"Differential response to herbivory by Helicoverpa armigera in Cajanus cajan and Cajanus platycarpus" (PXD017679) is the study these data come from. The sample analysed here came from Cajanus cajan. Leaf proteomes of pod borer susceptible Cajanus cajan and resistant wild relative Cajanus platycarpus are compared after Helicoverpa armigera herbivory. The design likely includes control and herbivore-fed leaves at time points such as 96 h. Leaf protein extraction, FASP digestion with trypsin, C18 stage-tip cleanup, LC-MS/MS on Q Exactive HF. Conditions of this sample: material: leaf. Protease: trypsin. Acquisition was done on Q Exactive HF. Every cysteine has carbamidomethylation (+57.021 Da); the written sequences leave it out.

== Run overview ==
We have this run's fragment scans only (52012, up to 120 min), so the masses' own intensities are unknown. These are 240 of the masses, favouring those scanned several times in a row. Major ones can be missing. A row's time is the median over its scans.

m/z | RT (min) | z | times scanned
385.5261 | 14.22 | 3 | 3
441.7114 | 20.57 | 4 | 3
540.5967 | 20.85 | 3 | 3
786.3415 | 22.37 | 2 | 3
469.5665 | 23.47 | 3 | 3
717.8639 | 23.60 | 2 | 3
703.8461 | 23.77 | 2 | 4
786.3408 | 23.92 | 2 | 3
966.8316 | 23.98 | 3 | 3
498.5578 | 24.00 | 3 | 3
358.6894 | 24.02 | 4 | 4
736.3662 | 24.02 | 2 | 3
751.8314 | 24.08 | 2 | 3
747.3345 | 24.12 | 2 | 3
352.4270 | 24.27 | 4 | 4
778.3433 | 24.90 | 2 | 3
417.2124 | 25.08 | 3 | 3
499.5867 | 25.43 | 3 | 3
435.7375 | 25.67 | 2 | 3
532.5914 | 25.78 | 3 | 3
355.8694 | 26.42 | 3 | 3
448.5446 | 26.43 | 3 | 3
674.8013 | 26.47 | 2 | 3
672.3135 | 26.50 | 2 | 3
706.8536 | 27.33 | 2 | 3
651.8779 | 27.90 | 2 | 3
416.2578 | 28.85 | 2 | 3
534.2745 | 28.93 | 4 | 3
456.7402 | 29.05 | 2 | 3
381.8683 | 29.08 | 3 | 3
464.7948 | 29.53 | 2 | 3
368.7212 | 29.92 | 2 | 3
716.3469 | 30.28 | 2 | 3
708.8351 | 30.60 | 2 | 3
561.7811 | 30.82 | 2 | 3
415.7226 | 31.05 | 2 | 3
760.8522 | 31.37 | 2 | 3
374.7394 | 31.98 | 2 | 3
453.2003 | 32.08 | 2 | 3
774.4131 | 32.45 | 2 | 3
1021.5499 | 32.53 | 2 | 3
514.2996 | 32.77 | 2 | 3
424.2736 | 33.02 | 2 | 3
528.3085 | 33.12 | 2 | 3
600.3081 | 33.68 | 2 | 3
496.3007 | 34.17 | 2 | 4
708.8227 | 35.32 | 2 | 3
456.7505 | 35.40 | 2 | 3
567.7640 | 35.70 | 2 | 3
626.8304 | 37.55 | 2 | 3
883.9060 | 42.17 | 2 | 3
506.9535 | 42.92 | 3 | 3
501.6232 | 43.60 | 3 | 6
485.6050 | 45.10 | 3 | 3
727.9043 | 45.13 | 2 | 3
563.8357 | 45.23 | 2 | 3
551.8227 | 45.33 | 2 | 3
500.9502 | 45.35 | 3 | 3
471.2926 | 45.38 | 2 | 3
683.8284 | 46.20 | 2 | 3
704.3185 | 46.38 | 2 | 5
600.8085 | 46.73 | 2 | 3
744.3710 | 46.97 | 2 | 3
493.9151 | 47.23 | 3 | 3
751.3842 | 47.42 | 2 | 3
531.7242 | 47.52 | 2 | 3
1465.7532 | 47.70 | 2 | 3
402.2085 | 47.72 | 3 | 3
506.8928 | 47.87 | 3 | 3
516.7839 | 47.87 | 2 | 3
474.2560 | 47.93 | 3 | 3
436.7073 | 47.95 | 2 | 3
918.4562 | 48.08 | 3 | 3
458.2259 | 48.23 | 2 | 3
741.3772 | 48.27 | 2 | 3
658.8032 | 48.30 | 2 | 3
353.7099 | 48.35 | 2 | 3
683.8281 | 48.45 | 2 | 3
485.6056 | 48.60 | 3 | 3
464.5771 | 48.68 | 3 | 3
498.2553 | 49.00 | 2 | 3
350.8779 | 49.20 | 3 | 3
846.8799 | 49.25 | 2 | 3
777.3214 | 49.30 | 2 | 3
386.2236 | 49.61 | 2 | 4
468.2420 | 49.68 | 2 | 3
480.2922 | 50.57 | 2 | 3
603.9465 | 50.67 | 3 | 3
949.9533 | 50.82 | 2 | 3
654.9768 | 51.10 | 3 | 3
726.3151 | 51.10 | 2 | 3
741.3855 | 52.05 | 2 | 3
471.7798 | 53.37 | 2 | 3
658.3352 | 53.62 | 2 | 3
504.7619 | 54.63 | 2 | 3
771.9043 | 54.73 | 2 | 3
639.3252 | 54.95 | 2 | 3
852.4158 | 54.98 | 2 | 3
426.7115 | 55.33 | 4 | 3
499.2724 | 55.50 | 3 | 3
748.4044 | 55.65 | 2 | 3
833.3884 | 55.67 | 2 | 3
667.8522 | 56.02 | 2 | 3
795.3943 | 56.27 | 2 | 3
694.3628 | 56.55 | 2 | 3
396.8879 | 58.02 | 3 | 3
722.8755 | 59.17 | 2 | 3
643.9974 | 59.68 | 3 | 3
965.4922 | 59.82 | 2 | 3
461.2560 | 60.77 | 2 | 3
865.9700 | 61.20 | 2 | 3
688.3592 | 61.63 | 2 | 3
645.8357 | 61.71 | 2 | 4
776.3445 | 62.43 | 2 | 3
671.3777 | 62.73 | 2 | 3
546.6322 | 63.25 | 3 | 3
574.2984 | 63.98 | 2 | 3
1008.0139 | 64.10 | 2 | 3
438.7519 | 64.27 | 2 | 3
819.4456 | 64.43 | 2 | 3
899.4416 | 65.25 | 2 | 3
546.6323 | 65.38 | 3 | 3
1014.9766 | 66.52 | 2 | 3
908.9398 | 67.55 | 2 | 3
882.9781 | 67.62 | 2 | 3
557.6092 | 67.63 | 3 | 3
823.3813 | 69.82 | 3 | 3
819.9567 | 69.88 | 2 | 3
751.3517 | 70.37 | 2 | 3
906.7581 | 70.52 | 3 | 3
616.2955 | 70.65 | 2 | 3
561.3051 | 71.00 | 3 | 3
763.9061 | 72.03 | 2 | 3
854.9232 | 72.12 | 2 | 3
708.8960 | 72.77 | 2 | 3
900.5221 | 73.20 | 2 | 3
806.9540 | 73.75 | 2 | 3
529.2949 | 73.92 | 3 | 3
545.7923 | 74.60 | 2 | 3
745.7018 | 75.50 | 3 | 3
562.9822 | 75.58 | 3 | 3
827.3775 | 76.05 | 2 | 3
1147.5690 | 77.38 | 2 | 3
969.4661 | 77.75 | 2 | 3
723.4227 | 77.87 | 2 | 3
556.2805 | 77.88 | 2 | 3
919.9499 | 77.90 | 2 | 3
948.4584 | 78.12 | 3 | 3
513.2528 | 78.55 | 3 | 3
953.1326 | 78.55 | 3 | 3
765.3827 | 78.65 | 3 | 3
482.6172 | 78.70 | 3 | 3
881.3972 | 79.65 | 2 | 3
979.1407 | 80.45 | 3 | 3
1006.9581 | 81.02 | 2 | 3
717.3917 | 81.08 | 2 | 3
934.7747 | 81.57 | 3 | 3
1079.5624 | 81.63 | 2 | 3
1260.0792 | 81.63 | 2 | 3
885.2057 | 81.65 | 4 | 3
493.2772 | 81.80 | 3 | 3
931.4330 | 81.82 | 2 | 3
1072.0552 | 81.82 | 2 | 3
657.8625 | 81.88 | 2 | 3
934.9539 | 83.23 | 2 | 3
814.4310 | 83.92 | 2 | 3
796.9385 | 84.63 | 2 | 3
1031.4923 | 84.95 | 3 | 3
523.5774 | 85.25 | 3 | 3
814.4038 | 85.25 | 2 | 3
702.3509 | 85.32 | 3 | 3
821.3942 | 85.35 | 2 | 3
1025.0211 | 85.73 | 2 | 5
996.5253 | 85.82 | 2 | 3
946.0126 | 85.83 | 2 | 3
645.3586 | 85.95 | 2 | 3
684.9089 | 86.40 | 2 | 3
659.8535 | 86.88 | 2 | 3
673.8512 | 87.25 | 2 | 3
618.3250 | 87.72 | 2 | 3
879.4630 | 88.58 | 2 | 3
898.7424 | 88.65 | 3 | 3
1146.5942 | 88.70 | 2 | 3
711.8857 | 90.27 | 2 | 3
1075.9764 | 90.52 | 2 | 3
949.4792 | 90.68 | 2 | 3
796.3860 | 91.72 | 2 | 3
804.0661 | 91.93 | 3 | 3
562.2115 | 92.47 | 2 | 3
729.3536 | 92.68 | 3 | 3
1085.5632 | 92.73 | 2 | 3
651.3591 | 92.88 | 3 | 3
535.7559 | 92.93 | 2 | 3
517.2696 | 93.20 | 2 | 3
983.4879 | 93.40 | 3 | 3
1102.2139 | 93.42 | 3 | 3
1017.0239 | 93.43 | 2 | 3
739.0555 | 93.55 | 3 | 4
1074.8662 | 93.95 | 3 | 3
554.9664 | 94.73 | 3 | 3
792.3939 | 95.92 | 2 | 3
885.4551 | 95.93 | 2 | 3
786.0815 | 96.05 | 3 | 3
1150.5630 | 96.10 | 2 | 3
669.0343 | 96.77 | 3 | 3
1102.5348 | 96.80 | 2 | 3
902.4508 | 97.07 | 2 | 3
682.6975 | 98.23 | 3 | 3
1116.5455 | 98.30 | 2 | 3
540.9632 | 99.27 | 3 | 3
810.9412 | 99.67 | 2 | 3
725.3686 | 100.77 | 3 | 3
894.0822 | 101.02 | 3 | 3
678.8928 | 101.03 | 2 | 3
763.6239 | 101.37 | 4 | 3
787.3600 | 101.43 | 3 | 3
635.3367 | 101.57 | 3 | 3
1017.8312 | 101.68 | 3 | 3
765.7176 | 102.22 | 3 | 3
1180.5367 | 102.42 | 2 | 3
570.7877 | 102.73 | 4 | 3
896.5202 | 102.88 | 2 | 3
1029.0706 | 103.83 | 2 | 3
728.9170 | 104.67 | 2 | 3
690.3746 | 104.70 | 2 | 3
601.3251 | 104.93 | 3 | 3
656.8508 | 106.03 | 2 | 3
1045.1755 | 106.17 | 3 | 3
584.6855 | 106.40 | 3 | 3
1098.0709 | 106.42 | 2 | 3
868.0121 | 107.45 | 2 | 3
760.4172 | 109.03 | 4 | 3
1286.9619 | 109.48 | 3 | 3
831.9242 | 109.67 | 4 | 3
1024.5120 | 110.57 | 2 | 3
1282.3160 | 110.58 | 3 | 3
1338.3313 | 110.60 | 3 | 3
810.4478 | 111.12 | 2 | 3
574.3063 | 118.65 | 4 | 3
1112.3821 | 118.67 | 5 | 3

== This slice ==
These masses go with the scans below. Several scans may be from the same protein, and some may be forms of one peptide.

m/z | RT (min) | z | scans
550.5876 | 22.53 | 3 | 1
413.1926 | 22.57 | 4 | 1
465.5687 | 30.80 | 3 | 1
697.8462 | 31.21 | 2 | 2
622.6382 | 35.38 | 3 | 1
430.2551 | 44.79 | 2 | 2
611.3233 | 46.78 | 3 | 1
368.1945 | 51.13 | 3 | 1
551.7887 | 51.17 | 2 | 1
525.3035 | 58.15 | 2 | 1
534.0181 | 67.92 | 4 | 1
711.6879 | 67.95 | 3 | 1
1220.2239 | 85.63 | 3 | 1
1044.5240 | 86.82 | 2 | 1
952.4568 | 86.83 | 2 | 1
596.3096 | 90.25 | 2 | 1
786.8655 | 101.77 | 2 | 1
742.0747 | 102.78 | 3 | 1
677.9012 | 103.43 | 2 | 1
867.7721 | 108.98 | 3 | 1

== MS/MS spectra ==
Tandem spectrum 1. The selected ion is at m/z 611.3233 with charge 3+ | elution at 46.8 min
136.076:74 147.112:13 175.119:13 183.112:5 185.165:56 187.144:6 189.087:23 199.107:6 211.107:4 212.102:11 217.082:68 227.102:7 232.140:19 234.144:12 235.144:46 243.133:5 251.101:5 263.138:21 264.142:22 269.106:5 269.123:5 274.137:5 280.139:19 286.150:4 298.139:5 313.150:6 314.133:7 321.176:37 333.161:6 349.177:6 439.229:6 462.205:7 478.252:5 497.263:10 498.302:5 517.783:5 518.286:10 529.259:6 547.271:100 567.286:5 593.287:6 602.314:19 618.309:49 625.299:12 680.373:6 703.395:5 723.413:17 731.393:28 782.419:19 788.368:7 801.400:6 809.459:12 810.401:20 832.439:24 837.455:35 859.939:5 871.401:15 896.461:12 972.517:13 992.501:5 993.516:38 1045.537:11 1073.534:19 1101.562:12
Assignments: [(147.112, "y_1"), (234.144, "y_2"), (321.176, "y_3"), (547.271, "y_5"), (274.137, "y_5(2+)"), (618.309, "y_6"), (731.393, "y_7"), (832.439, "y_8"), (810.401, "y_14(2+)"), (859.939, "y_15(2+)"), (498.302, "b_4"), (723.413, "b_6"), (837.455, "b_7"), (1101.562, "b_9"), (529.259, "y_5-H2O"), (801.400, "y_14-H2O(2+)"), (185.165, "a_2"), (809.459, "a_7"), (189.087, "int(ES-CO)"), (199.107, "int(PE-CO)"), (217.082, "int(ES)"), (227.102, "int(PE)"), (286.150, "int(ER)"), (298.139, "int(APE)"), (314.133, "int(PES)"), (136.076, "immonium Y")]
Sequence: LVERPQNYTLAPESSK (prob. 99%)

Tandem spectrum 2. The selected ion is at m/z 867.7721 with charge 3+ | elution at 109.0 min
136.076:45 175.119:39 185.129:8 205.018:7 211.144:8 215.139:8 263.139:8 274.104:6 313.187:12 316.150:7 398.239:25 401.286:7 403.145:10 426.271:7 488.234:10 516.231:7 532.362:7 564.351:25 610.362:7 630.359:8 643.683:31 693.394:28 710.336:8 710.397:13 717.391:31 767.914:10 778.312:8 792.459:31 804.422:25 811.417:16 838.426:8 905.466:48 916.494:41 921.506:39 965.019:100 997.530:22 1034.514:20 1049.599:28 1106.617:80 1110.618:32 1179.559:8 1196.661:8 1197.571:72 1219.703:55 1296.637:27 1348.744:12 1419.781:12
Assignments: [(175.119, "y_1"), (630.359, "y_5"), (717.391, "y_6"), (804.422, "y_7"), (905.466, "y_8"), (1034.514, "y_9"), (1197.571, "y_10"), (1296.637, "y_11"), (1179.559, "y_10-H2O"), (136.076, "immonium Y")]
Sequence: VSSTETGVIFGNIVYETSSNVLER (prob. 90%)

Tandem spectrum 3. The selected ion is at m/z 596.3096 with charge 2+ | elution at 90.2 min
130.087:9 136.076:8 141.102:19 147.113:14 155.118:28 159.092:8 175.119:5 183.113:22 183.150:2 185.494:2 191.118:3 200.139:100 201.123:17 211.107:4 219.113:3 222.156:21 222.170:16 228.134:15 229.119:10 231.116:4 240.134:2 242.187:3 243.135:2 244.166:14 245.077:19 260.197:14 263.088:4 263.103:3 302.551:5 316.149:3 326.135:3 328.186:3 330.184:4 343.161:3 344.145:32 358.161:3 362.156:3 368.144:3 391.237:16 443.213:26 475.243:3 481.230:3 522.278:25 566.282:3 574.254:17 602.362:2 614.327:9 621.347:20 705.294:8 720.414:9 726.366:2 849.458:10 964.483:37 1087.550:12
Assignments: [(147.113, "y_1"), (260.197, "y_2"), (391.237, "y_3"), (522.278, "y_4"), (621.347, "y_5"), (720.414, "y_6"), (849.458, "y_7"), (964.483, "y_8"), (228.134, "b_2"), (343.161, "b_3"), (130.087, "y_1-NH3"), (242.187, "y_2-H2O"), (211.107, "b_2-NH3"), (326.135, "b_3-NH3"), (200.139, "a_2"), (201.123, "int(ID-CO)"), (229.119, "int(ID)"), (231.116, "int(VM)"), (245.077, "int(DE)"), (263.088, "int(MM)"), (328.186, "int(EVV)"), (330.184, "int(VVM)"), (344.145, "int(DEV)"), (358.161, "int(IDE)"), (362.156, "int(VMM)"), (443.213, "int(DEVV)"), (475.243, "int(VMML)")]
Sequence: NIDEVVMMLK (prob. 99%)

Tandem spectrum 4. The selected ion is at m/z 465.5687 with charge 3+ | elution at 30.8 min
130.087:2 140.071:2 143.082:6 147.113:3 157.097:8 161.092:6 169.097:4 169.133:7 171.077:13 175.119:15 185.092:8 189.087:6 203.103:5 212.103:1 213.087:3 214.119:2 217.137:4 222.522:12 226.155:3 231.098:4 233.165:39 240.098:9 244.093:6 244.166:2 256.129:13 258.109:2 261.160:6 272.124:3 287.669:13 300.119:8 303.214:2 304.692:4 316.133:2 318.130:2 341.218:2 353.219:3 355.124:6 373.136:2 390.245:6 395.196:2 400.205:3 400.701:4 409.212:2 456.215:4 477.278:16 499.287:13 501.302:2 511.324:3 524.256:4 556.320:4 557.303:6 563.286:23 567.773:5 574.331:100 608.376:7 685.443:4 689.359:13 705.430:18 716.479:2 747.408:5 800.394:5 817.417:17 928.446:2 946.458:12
Assignments: [(175.119, "y_1"), (303.214, "y_2"), (390.245, "y_3"), (477.278, "y_4"), (574.331, "y_5"), (287.669, "y_5(2+)"), (689.359, "y_6"), (817.417, "y_7"), (409.212, "y_7(2+)"), (946.458, "y_8"), (524.256, "y_9(2+)"), (567.773, "y_10(2+)"), (261.160, "b_2"), (556.320, "y_5-H2O"), (557.303, "y_5-NH3"), (800.394, "y_7-NH3"), (400.205, "y_7-H2O(2+)"), (400.701, "y_7-NH3(2+)"), (928.446, "y_8-H2O"), (233.165, "a_2"), (161.092, "int(ST-CO)"), (171.077, "int(ST-H2O)"), (189.087, "int(ST)"), (203.103, "int(TE-CO)"), (213.087, "int(DP)"), (231.098, "int(TE)"), (240.098, "int(EQ-H2O)"), (244.093, "int(QD)"), (258.109, "int(EQ)"), (272.124, "int(PSS)"), (300.119, "int(DPS)"), (318.130, "int(STE)"), (355.124, "int(EQD-H2O)"), (373.136, "int(EQD)")]
Sequence: FLSTEQDPSSKR (prob. 99%)
Probable co-eluting peptide: SPAIPAM(+15.99)TK, charge 2, m/z 466.25; its peaks: y_1 147.113, b_2 185.092, b_3 256.129, y_3 395.196, y_5 563.286, y_7 747.408

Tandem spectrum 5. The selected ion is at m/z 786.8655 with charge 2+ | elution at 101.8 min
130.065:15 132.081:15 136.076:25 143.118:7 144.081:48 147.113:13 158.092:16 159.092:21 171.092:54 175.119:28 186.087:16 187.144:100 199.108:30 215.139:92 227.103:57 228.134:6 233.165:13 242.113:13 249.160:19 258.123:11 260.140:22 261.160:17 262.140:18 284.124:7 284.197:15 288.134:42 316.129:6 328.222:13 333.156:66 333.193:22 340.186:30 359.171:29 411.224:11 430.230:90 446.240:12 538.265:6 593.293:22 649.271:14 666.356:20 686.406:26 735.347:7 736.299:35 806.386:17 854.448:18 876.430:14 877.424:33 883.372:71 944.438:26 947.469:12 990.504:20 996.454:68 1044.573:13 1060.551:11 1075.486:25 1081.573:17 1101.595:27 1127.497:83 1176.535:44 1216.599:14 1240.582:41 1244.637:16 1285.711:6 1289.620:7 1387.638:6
Assignments: [(175.119, "y_1"), (649.271, "y_5"), (736.299, "y_6"), (883.372, "y_7"), (996.454, "y_8"), (1127.497, "y_9"), (1240.582, "y_10"), (1387.638, "y_11"), (186.087, "b_2"), (333.156, "b_3"), (446.240, "b_4"), (316.129, "b_3-NH3"), (158.092, "a_2")]
Sequence: NAFLMLFSCAQDR (prob. 99%)

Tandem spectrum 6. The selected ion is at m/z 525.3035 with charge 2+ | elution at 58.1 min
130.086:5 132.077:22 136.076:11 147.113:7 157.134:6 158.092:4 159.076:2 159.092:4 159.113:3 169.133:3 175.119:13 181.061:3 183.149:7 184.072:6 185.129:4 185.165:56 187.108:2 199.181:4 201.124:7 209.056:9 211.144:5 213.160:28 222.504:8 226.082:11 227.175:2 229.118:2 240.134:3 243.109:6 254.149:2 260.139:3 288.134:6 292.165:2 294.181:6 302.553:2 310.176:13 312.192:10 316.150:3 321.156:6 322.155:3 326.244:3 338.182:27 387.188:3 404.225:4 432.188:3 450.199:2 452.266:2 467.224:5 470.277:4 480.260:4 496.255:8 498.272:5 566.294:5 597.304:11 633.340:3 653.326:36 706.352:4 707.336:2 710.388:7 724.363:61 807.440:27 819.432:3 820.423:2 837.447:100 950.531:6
Assignments: [(175.119, "y_1"), (338.182, "y_2"), (467.224, "y_3"), (566.294, "y_4"), (653.326, "y_5"), (724.363, "y_6"), (837.447, "y_7"), (950.531, "y_8"), (213.160, "b_2"), (326.244, "b_3"), (158.092, "y_1-NH3"), (321.156, "y_2-NH3"), (450.199, "y_3-NH3"), (706.352, "y_6-H2O"), (707.336, "y_6-NH3"), (819.432, "y_7-H2O"), (820.423, "y_7-NH3"), (185.165, "a_2"), (157.134, "int(IA-CO)"), (159.076, "int(AS)"), (159.113, "int(SV-CO)"), (185.129, "int(IA)"), (187.108, "int(SV)"), (199.181, "int(II-CO)"), (201.124, "int(VE-CO)"), (227.175, "int(II)"), (229.118, "int(VE)"), (316.150, "int(SVE)"), (387.188, "int(ASVE)"), (136.076, "immonium Y")]
Sequence: VIIASVEYR (prob. 99%)

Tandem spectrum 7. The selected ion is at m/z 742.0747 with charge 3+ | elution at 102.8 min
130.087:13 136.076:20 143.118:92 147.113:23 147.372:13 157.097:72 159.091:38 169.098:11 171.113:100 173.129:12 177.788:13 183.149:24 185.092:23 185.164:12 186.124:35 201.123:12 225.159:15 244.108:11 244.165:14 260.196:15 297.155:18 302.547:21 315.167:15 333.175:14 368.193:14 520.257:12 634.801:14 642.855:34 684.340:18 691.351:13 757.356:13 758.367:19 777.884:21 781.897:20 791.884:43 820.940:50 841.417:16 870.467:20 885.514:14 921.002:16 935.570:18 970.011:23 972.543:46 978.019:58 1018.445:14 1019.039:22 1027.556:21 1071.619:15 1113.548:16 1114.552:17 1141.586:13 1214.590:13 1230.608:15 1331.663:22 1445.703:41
Assignments: [(147.113, "y_1"), (260.196, "y_2"), (642.855, "y_10(2+)"), (820.940, "y_13(2+)"), (870.467, "y_14(2+)"), (921.002, "y_15(2+)"), (978.019, "y_16(2+)"), (1027.556, "y_17(2+)"), (171.113, "b_2"), (130.087, "y_1-NH3"), (1019.039, "y_17-NH3(2+)"), (143.118, "a_2"), (297.155, "int(VNT-H2O)"), (315.167, "int(VNT)")]
Sequence: VAVNTVLQDERDFLNHIIK (prob. 90%)

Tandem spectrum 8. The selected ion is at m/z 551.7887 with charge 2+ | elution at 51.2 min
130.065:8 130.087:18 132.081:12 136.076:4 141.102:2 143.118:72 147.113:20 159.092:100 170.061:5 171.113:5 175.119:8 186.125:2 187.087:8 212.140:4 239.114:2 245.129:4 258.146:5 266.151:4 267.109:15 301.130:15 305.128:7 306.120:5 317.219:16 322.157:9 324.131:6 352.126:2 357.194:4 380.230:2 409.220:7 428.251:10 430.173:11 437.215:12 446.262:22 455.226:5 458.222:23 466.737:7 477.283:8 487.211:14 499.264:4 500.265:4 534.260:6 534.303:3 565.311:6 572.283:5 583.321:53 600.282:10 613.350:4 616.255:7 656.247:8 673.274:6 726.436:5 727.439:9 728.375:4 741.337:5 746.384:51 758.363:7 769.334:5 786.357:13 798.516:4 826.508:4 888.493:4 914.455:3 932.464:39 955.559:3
Assignments: [(147.113, "y_1"), (317.219, "y_3"), (446.262, "y_4"), (583.321, "y_5"), (746.384, "y_6"), (932.464, "y_7"), (466.737, "y_7(2+)"), (171.113, "b_2"), (357.194, "b_3"), (786.357, "b_6"), (130.087, "y_1-NH3"), (428.251, "y_4-H2O"), (565.311, "y_5-H2O"), (728.375, "y_6-H2O"), (914.455, "y_7-H2O"), (458.222, "y_7-NH3(2+)"), (143.118, "a_2"), (758.363, "a_6"), (239.114, "int(HE-CO)"), (267.109, "int(HE)"), (301.130, "int(YH)"), (306.120, "int(HEG-H2O)"), (324.131, "int(HEG)"), (430.173, "int(YHE)"), (437.215, "int(HEGL)"), (487.211, "int(WYH)"), (616.255, "int(WYHE)"), (136.076, "immonium Y"), (159.092, "immonium W")]
Sequence: GIWYHEGLK (prob. 99%)

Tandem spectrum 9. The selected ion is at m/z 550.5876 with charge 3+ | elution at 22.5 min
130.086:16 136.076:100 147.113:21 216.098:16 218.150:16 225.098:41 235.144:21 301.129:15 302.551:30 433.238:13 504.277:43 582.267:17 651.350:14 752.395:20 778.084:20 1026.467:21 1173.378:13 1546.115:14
Assignments: [(147.113, "y_1"), (218.150, "y_2"), (433.238, "y_4"), (504.277, "y_5"), (651.350, "y_6"), (752.395, "y_7"), (1026.467, "y_9"), (582.267, "y_10(2+)"), (130.086, "y_1-NH3"), (235.144, "a_2"), (216.098, "int(NT)"), (225.098, "int(HS)"), (301.129, "int(YH)"), (136.076, "immonium Y")]
Sequence: VYHSHCNTFASQAK (prob. 99%)

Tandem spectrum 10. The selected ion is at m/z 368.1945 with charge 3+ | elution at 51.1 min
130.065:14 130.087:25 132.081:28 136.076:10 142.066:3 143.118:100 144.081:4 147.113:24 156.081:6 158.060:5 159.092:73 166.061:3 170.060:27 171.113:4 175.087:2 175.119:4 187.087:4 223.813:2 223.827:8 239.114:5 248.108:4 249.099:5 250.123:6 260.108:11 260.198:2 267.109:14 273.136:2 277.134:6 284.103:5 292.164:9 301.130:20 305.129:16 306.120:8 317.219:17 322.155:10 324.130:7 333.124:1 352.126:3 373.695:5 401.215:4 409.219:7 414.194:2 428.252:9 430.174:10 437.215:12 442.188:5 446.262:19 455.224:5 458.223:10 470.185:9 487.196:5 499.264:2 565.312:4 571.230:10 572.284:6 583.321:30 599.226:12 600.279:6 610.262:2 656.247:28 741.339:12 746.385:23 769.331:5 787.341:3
The same neutral mass as scan 8, in a different charge state and at about the same time. Recurring here: that scan's b_2, y_1, y_3, y_4, y_5 and y_6.
Assignments: [(147.113, "y_1"), (260.198, "y_2"), (317.219, "y_3"), (446.262, "y_4"), (583.321, "y_5"), (292.164, "y_5(2+)"), (746.385, "y_6"), (373.695, "y_6(2+)"), (171.113, "b_2"), (130.087, "y_1-NH3"), (428.252, "y_4-H2O"), (565.312, "y_5-H2O"), (458.223, "y_7-NH3(2+)"), (143.118, "a_2"), (239.114, "int(HE-CO)"), (249.099, "int(HE-H2O)"), (267.109, "int(HE)"), (273.136, "int(YH-CO)"), (301.130, "int(YH)"), (306.120, "int(HEG-H2O)"), (324.130, "int(HEG)"), (430.174, "int(YHE)"), (437.215, "int(HEGL)"), (487.196, "int(YHEG)"), (136.076, "immonium Y"), (159.092, "immonium W")]
Sequence: GIWYHEGLK (prob. 99%)

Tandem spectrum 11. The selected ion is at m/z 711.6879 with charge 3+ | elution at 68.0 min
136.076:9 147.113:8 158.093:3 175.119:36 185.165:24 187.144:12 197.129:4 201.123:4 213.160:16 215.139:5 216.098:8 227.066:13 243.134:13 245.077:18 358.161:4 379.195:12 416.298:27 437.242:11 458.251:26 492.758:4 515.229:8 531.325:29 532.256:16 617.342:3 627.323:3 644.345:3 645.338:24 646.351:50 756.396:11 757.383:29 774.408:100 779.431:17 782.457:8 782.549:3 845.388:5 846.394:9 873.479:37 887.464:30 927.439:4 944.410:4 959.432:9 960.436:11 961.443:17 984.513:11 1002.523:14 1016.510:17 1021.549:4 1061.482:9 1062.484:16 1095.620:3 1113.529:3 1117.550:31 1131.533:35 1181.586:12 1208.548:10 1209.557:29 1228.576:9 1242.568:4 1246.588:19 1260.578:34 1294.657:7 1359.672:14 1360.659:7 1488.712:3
Assignments: [(175.119, "y_1"), (416.298, "y_3"), (531.325, "y_4"), (646.351, "y_5"), (774.408, "y_6"), (873.479, "y_7"), (437.242, "y_7(2+)"), (1002.523, "y_8"), (1117.550, "y_9"), (1246.588, "y_10"), (1488.712, "y_12"), (532.256, "b_5"), (645.338, "b_6"), (887.464, "b_8"), (1016.510, "b_9"), (1131.533, "b_10"), (1260.578, "b_11"), (158.093, "y_1-NH3"), (756.396, "y_6-H2O"), (757.383, "y_6-NH3"), (379.195, "y_6-NH3(2+)"), (984.513, "y_8-H2O"), (492.758, "y_8-H2O(2+)"), (1228.576, "y_10-H2O"), (515.229, "b_5-NH3"), (627.323, "b_6-H2O"), (1113.529, "b_10-H2O"), (1242.568, "b_11-H2O"), (617.342, "a_6"), (215.139, "int(LE-CO)"), (216.098, "int(SQ)"), (227.066, "int(ED-H2O)"), (243.134, "int(LE)"), (245.077, "int(ED)"), (358.161, "int(LED)")]
Sequence: KGMSQLELEDEVQDDLKR (prob. 99%)
Probable co-eluting peptide: KLCLEPTSFTVK, charge 2, m/z 711.89; its peaks: y_1 147.113, b_5 644.345, y_7 779.431, y_9 1021.549, y_10 1181.586

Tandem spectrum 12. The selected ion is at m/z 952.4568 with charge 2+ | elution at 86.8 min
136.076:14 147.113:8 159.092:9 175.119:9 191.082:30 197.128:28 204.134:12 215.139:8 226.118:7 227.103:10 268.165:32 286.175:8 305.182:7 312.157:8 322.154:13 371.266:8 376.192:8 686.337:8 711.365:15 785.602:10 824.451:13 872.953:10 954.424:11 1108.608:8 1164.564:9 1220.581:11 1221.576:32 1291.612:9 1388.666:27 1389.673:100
Assignments: [(147.113, "y_1"), (204.134, "y_2"), (305.182, "y_3"), (711.365, "y_7"), (824.451, "y_8"), (1108.608, "y_11"), (322.154, "a_2"), (136.076, "immonium Y"), (159.092, "immonium W")]
Sequence: YWDTETGQVISTFATGK (prob. 90%)

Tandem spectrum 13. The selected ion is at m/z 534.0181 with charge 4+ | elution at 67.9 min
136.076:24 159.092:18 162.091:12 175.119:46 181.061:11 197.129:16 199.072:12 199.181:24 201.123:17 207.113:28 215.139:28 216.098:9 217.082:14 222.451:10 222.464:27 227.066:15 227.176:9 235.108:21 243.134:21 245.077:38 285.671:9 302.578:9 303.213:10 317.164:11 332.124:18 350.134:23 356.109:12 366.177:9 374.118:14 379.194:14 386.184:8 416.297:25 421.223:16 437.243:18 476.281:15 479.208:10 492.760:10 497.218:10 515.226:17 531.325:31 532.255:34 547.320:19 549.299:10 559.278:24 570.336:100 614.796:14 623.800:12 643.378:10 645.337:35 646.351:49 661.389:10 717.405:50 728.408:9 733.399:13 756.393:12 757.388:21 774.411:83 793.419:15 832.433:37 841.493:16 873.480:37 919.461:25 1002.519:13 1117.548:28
The same neutral mass as scan 11, at another charge and at about the same time. The peaks in common include scan 11's y_3, y_4, y_5, y_6, y_7, y_7(2+), y_8 and y_9.
Assignments: [(175.119, "y_1"), (303.213, "y_2"), (416.297, "y_3"), (531.325, "y_4"), (646.351, "y_5"), (774.411, "y_6"), (873.480, "y_7"), (437.243, "y_7(2+)"), (1002.519, "y_8"), (1117.548, "y_9"), (559.278, "y_9(2+)"), (623.800, "y_10(2+)"), (317.164, "b_3"), (532.255, "b_5"), (645.337, "b_6"), (756.393, "y_6-H2O"), (757.388, "y_6-NH3"), (379.194, "y_6-NH3(2+)"), (492.760, "y_8-H2O(2+)"), (614.796, "y_10-H2O(2+)"), (386.184, "b_4-H2O"), (515.226, "b_5-NH3"), (215.139, "int(LE-CO)"), (216.098, "int(SQ)"), (217.082, "int(ED-CO)"), (227.066, "int(ED-H2O)"), (243.134, "int(LE)"), (245.077, "int(ED)"), (356.109, "int(EDE-H2O)"), (374.118, "int(EDE)")]
Sequence: KGMSQLELEDEVQDDLKR (prob. 99%)

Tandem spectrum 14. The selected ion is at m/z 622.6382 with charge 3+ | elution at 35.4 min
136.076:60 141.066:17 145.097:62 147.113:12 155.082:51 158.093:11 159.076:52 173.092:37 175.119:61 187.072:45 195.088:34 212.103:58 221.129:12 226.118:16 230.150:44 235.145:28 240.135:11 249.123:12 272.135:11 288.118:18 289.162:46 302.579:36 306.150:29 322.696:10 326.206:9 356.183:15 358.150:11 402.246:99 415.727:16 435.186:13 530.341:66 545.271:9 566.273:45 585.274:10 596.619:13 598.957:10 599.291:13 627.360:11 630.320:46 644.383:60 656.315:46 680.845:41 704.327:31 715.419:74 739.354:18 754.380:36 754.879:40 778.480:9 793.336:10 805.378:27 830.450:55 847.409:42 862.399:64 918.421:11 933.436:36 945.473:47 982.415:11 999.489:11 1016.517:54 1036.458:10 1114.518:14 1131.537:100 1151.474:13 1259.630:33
Assignments: [(175.119, "y_1"), (289.162, "y_2"), (402.246, "y_3"), (530.341, "y_4"), (644.383, "y_5"), (322.696, "y_5(2+)"), (715.419, "y_6"), (830.450, "y_7"), (415.727, "y_7(2+)"), (945.473, "y_8"), (1016.517, "y_9"), (1131.537, "y_10"), (566.273, "y_10(2+)"), (1259.630, "y_11"), (630.320, "y_11(2+)"), (680.845, "y_12(2+)"), (754.380, "y_13(2+)"), (847.409, "y_15(2+)"), (598.957, "y_16(3+)"), (173.092, "b_2"), (1036.458, "b_10"), (158.093, "y_1-NH3"), (272.135, "y_2-NH3"), (627.360, "y_5-NH3"), (999.489, "y_9-NH3"), (1114.518, "y_10-NH3"), (155.082, "b_2-H2O"), (212.103, "b_3-H2O"), (145.097, "a_2"), (141.066, "int(TG-H2O)"), (159.076, "int(TG)"), (187.072, "int(GE)"), (221.129, "int(FT-CO)"), (230.150, "int(TK)"), (249.123, "int(FT)"), (288.118, "int(TGE)"), (435.186, "int(TGEF)"), (599.291, "y_16(3+)+i"), (754.879, "y_13(2+)+i")]
Sequence: ATGEFTKDADDANKLNR (prob. 99%)

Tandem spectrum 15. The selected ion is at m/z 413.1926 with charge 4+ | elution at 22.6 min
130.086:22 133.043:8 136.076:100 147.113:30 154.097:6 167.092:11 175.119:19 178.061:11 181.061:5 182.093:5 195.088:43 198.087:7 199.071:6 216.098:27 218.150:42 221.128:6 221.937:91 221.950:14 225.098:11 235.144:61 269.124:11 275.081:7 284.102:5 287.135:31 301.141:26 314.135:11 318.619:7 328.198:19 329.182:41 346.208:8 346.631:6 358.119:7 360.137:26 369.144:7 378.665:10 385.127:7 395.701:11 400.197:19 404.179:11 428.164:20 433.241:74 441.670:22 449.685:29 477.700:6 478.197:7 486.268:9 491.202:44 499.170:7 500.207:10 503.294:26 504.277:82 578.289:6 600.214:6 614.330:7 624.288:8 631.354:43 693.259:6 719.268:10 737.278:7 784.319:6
Same neutral mass as scan 9, in a different charge state and at about the same time. Recurring here: that scan's y_1, y_2, y_4 and y_5.
Assignments: [(147.113, "y_1"), (218.150, "y_2"), (346.208, "y_3"), (433.241, "y_4"), (504.277, "y_5"), (400.197, "b_3"), (624.288, "b_5"), (784.319, "b_6"), (449.685, "b_7(2+)"), (500.207, "b_8(2+)"), (130.086, "y_1-NH3"), (328.198, "y_3-H2O"), (329.182, "y_3-NH3"), (486.268, "y_5-H2O"), (491.202, "b_8-H2O(2+)"), (235.144, "a_2"), (198.087, "int(NT-H2O)"), (216.098, "int(NT)"), (225.098, "int(HS)"), (269.124, "int(ASQ-H2O)"), (275.081, "int(CN)"), (287.135, "int(ASQ)"), (385.127, "int(SHC)"), (499.170, "int(SHCN)"), (133.043, "immonium C(cam)"), (136.076, "immonium Y")]
Sequence: VYHSHCNTFASQAK (prob. 99%)

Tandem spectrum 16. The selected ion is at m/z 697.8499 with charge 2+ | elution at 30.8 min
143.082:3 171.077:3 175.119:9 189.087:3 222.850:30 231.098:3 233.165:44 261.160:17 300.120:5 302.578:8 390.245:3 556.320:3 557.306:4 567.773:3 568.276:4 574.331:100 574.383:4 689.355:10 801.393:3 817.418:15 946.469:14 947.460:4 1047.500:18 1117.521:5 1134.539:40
Same neutral mass as scan 4, in a different charge state and at about the same time. Recurring here: scan 4's b_2, y_1, y_3, y_5, y_6, y_7, y_8 and y_10(2+).
Assignments: [(175.119, "y_1"), (390.245, "y_3"), (574.331, "y_5"), (689.355, "y_6"), (817.418, "y_7"), (946.469, "y_8"), (1047.500, "y_9"), (1134.539, "y_10"), (567.773, "y_10(2+)"), (261.160, "b_2"), (556.320, "y_5-H2O"), (557.306, "y_5-NH3"), (1117.521, "y_10-NH3"), (233.165, "a_2"), (171.077, "int(ST-H2O)"), (189.087, "int(ST)"), (231.098, "int(TE)"), (300.120, "int(DPS)"), (568.276, "y_10(2+)+i")]
Sequence: FLSTEQDPSSKR (prob. 99%)

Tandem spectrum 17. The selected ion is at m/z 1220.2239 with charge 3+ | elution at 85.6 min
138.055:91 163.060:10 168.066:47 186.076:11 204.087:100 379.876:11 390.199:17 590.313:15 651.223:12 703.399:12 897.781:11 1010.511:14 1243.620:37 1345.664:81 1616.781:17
Assignments: none
Sequence: unknown

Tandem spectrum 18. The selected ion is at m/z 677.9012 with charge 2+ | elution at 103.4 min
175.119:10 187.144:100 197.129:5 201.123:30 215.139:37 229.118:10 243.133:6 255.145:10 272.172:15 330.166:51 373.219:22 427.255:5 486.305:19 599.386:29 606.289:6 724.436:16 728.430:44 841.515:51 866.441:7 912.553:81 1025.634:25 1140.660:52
Assignments: [(175.119, "y_1"), (272.172, "y_2"), (373.219, "y_3"), (486.305, "y_4"), (599.386, "y_5"), (728.430, "y_6"), (841.515, "y_7"), (912.553, "y_8"), (1025.634, "y_9"), (1140.660, "y_10"), (215.139, "b_2"), (330.166, "b_3"), (255.145, "y_2-NH3"), (197.129, "b_2-H2O"), (187.144, "a_2"), (201.123, "int(LD-CO)"), (229.118, "int(LD)"), (243.133, "int(LE)"), (427.255, "int(IALE)")]
Sequence: TLDIALELITPR (prob. 99%)

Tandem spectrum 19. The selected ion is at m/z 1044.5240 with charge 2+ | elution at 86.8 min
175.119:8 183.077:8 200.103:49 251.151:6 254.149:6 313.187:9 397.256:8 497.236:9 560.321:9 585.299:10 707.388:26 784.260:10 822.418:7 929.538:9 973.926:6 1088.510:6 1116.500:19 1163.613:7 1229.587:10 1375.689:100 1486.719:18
Assignments: [(397.256, "y_3"), (560.321, "y_4"), (707.388, "y_5"), (822.418, "y_6"), (1163.613, "y_9"), (1375.689, "y_11"), (200.103, "b_2"), (313.187, "b_3"), (585.299, "b_6"), (1486.719, "y_12-NH3"), (183.077, "b_2-NH3"), (497.236, "b_5-NH3"), (251.151, "int(HL)")]
Sequence: AQISNAQPDDLIDFYHLK (prob. 99%)

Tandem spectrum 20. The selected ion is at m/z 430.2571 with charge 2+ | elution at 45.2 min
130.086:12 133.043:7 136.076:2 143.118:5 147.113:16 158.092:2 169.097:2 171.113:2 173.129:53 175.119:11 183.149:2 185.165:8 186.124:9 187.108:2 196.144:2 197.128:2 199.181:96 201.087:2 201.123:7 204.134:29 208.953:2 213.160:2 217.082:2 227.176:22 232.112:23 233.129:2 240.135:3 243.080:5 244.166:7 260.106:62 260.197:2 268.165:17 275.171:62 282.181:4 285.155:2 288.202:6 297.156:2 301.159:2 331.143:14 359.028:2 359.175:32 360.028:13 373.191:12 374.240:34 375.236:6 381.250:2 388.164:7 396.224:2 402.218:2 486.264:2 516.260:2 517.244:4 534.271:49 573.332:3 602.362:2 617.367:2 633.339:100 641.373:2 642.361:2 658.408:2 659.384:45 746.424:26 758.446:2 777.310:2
Assignments: [(147.113, "y_1"), (204.134, "y_2"), (275.171, "y_3"), (374.240, "y_4"), (534.271, "y_5"), (633.339, "y_6"), (746.424, "y_7"), (227.176, "b_2"), (130.086, "y_1-NH3"), (186.124, "y_2-H2O"), (187.108, "y_2-NH3"), (517.244, "y_5-NH3"), (199.181, "a_2"), (143.118, "int(VA-CO)"), (171.113, "int(VA)"), (185.165, "int(IV-CO)"), (213.160, "int(IV)"), (232.112, "int(VC-CO)"), (260.106, "int(VC)"), (331.143, "int(CVA)"), (359.175, "int(VCV)"), (373.191, "int(IVC)"), (388.164, "int(CVAG)"), (133.043, "immonium C(cam)")]
Sequence: IIVCVAGK (prob. 98%)

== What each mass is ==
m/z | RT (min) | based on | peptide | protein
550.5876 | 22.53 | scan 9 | VYHSHCNTFASQAK | Gibberellin receptor GID1L2 (A0A151U6Y7)
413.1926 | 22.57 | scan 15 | VYHSHCNTFASQAK | Gibberellin receptor GID1L2 (A0A151U6Y7)
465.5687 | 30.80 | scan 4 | FLSTEQDPSSKR | Coatomer subunit beta (A0A151SGC2)
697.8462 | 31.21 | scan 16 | FLSTEQDPSSKR | Coatomer subunit beta (A0A151SGC2)
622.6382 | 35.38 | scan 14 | ATGEFTKDADDANKLNR | Coatomer subunit beta (A0A151SGC2)
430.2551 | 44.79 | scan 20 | IIVCVAGK | Gibberellin receptor GID1L2 (A0A151U6Y7)
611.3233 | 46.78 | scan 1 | LVERPQNYTLAPESSK | Coatomer subunit beta (A0A151SGC2)
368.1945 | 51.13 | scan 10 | GIWYHEGLK | Gibberellin receptor GID1L2 (A0A151U6Y7)
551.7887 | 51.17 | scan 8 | GIWYHEGLK | Gibberellin receptor GID1L2 (A0A151U6Y7)
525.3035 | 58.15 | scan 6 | VIIASVEYR | Gibberellin receptor GID1L2 (A0A151U6Y7)
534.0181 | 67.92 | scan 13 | KGMSQLELEDEVQDDLKR | Coatomer subunit beta (A0A151SGC2)
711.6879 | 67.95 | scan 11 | KGMSQLELEDEVQDDLKR | Coatomer subunit beta (A0A151SGC2)
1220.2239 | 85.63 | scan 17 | unassigned | -
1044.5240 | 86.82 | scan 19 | AQISNAQPDDLIDFYHLK | Coatomer subunit beta (A0A151SGC2)
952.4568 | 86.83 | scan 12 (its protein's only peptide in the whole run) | YWDTETGQVISTFATGK | Pre-mRNA-processing factor 17 (A0A151T125) (rests on one peptide)
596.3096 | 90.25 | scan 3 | NIDEVVMMLK | Coatomer subunit beta (A0A151SGC2)
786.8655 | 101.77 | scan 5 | NAFLMLFSCAQDR | Coatomer subunit beta (A0A151SGC2)
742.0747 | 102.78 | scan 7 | VAVNTVLQDERDFLNHIIK | Coatomer subunit beta (A0A151SGC2)
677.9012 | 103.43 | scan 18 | TLDIALELITPR | Coatomer subunit beta (A0A151SGC2)
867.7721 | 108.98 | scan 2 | VSSTETGVIFGNIVYETSSNVLER | Coatomer subunit beta (A0A151SGC2)

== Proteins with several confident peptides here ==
- Scans 1, 2, 3, 4, 5, 7, 11, 13, 14, 16, 18 and 19: 10 peptides of Coatomer subunit beta (KK1_000058, A0A151SGC2). These scans cover residues 178-202, 336-357, 625-642, 645-679, 732-747, 755-778 and 817-835 of its 912 residues.
- Scans 6, 8, 9, 10, 15 and 20: 4 peptides of Gibberellin receptor GID1L2 (KK1_007751, A0A151U6Y7). These scans cover residues 95-117, 255-262 and 269-277 of its 320 residues.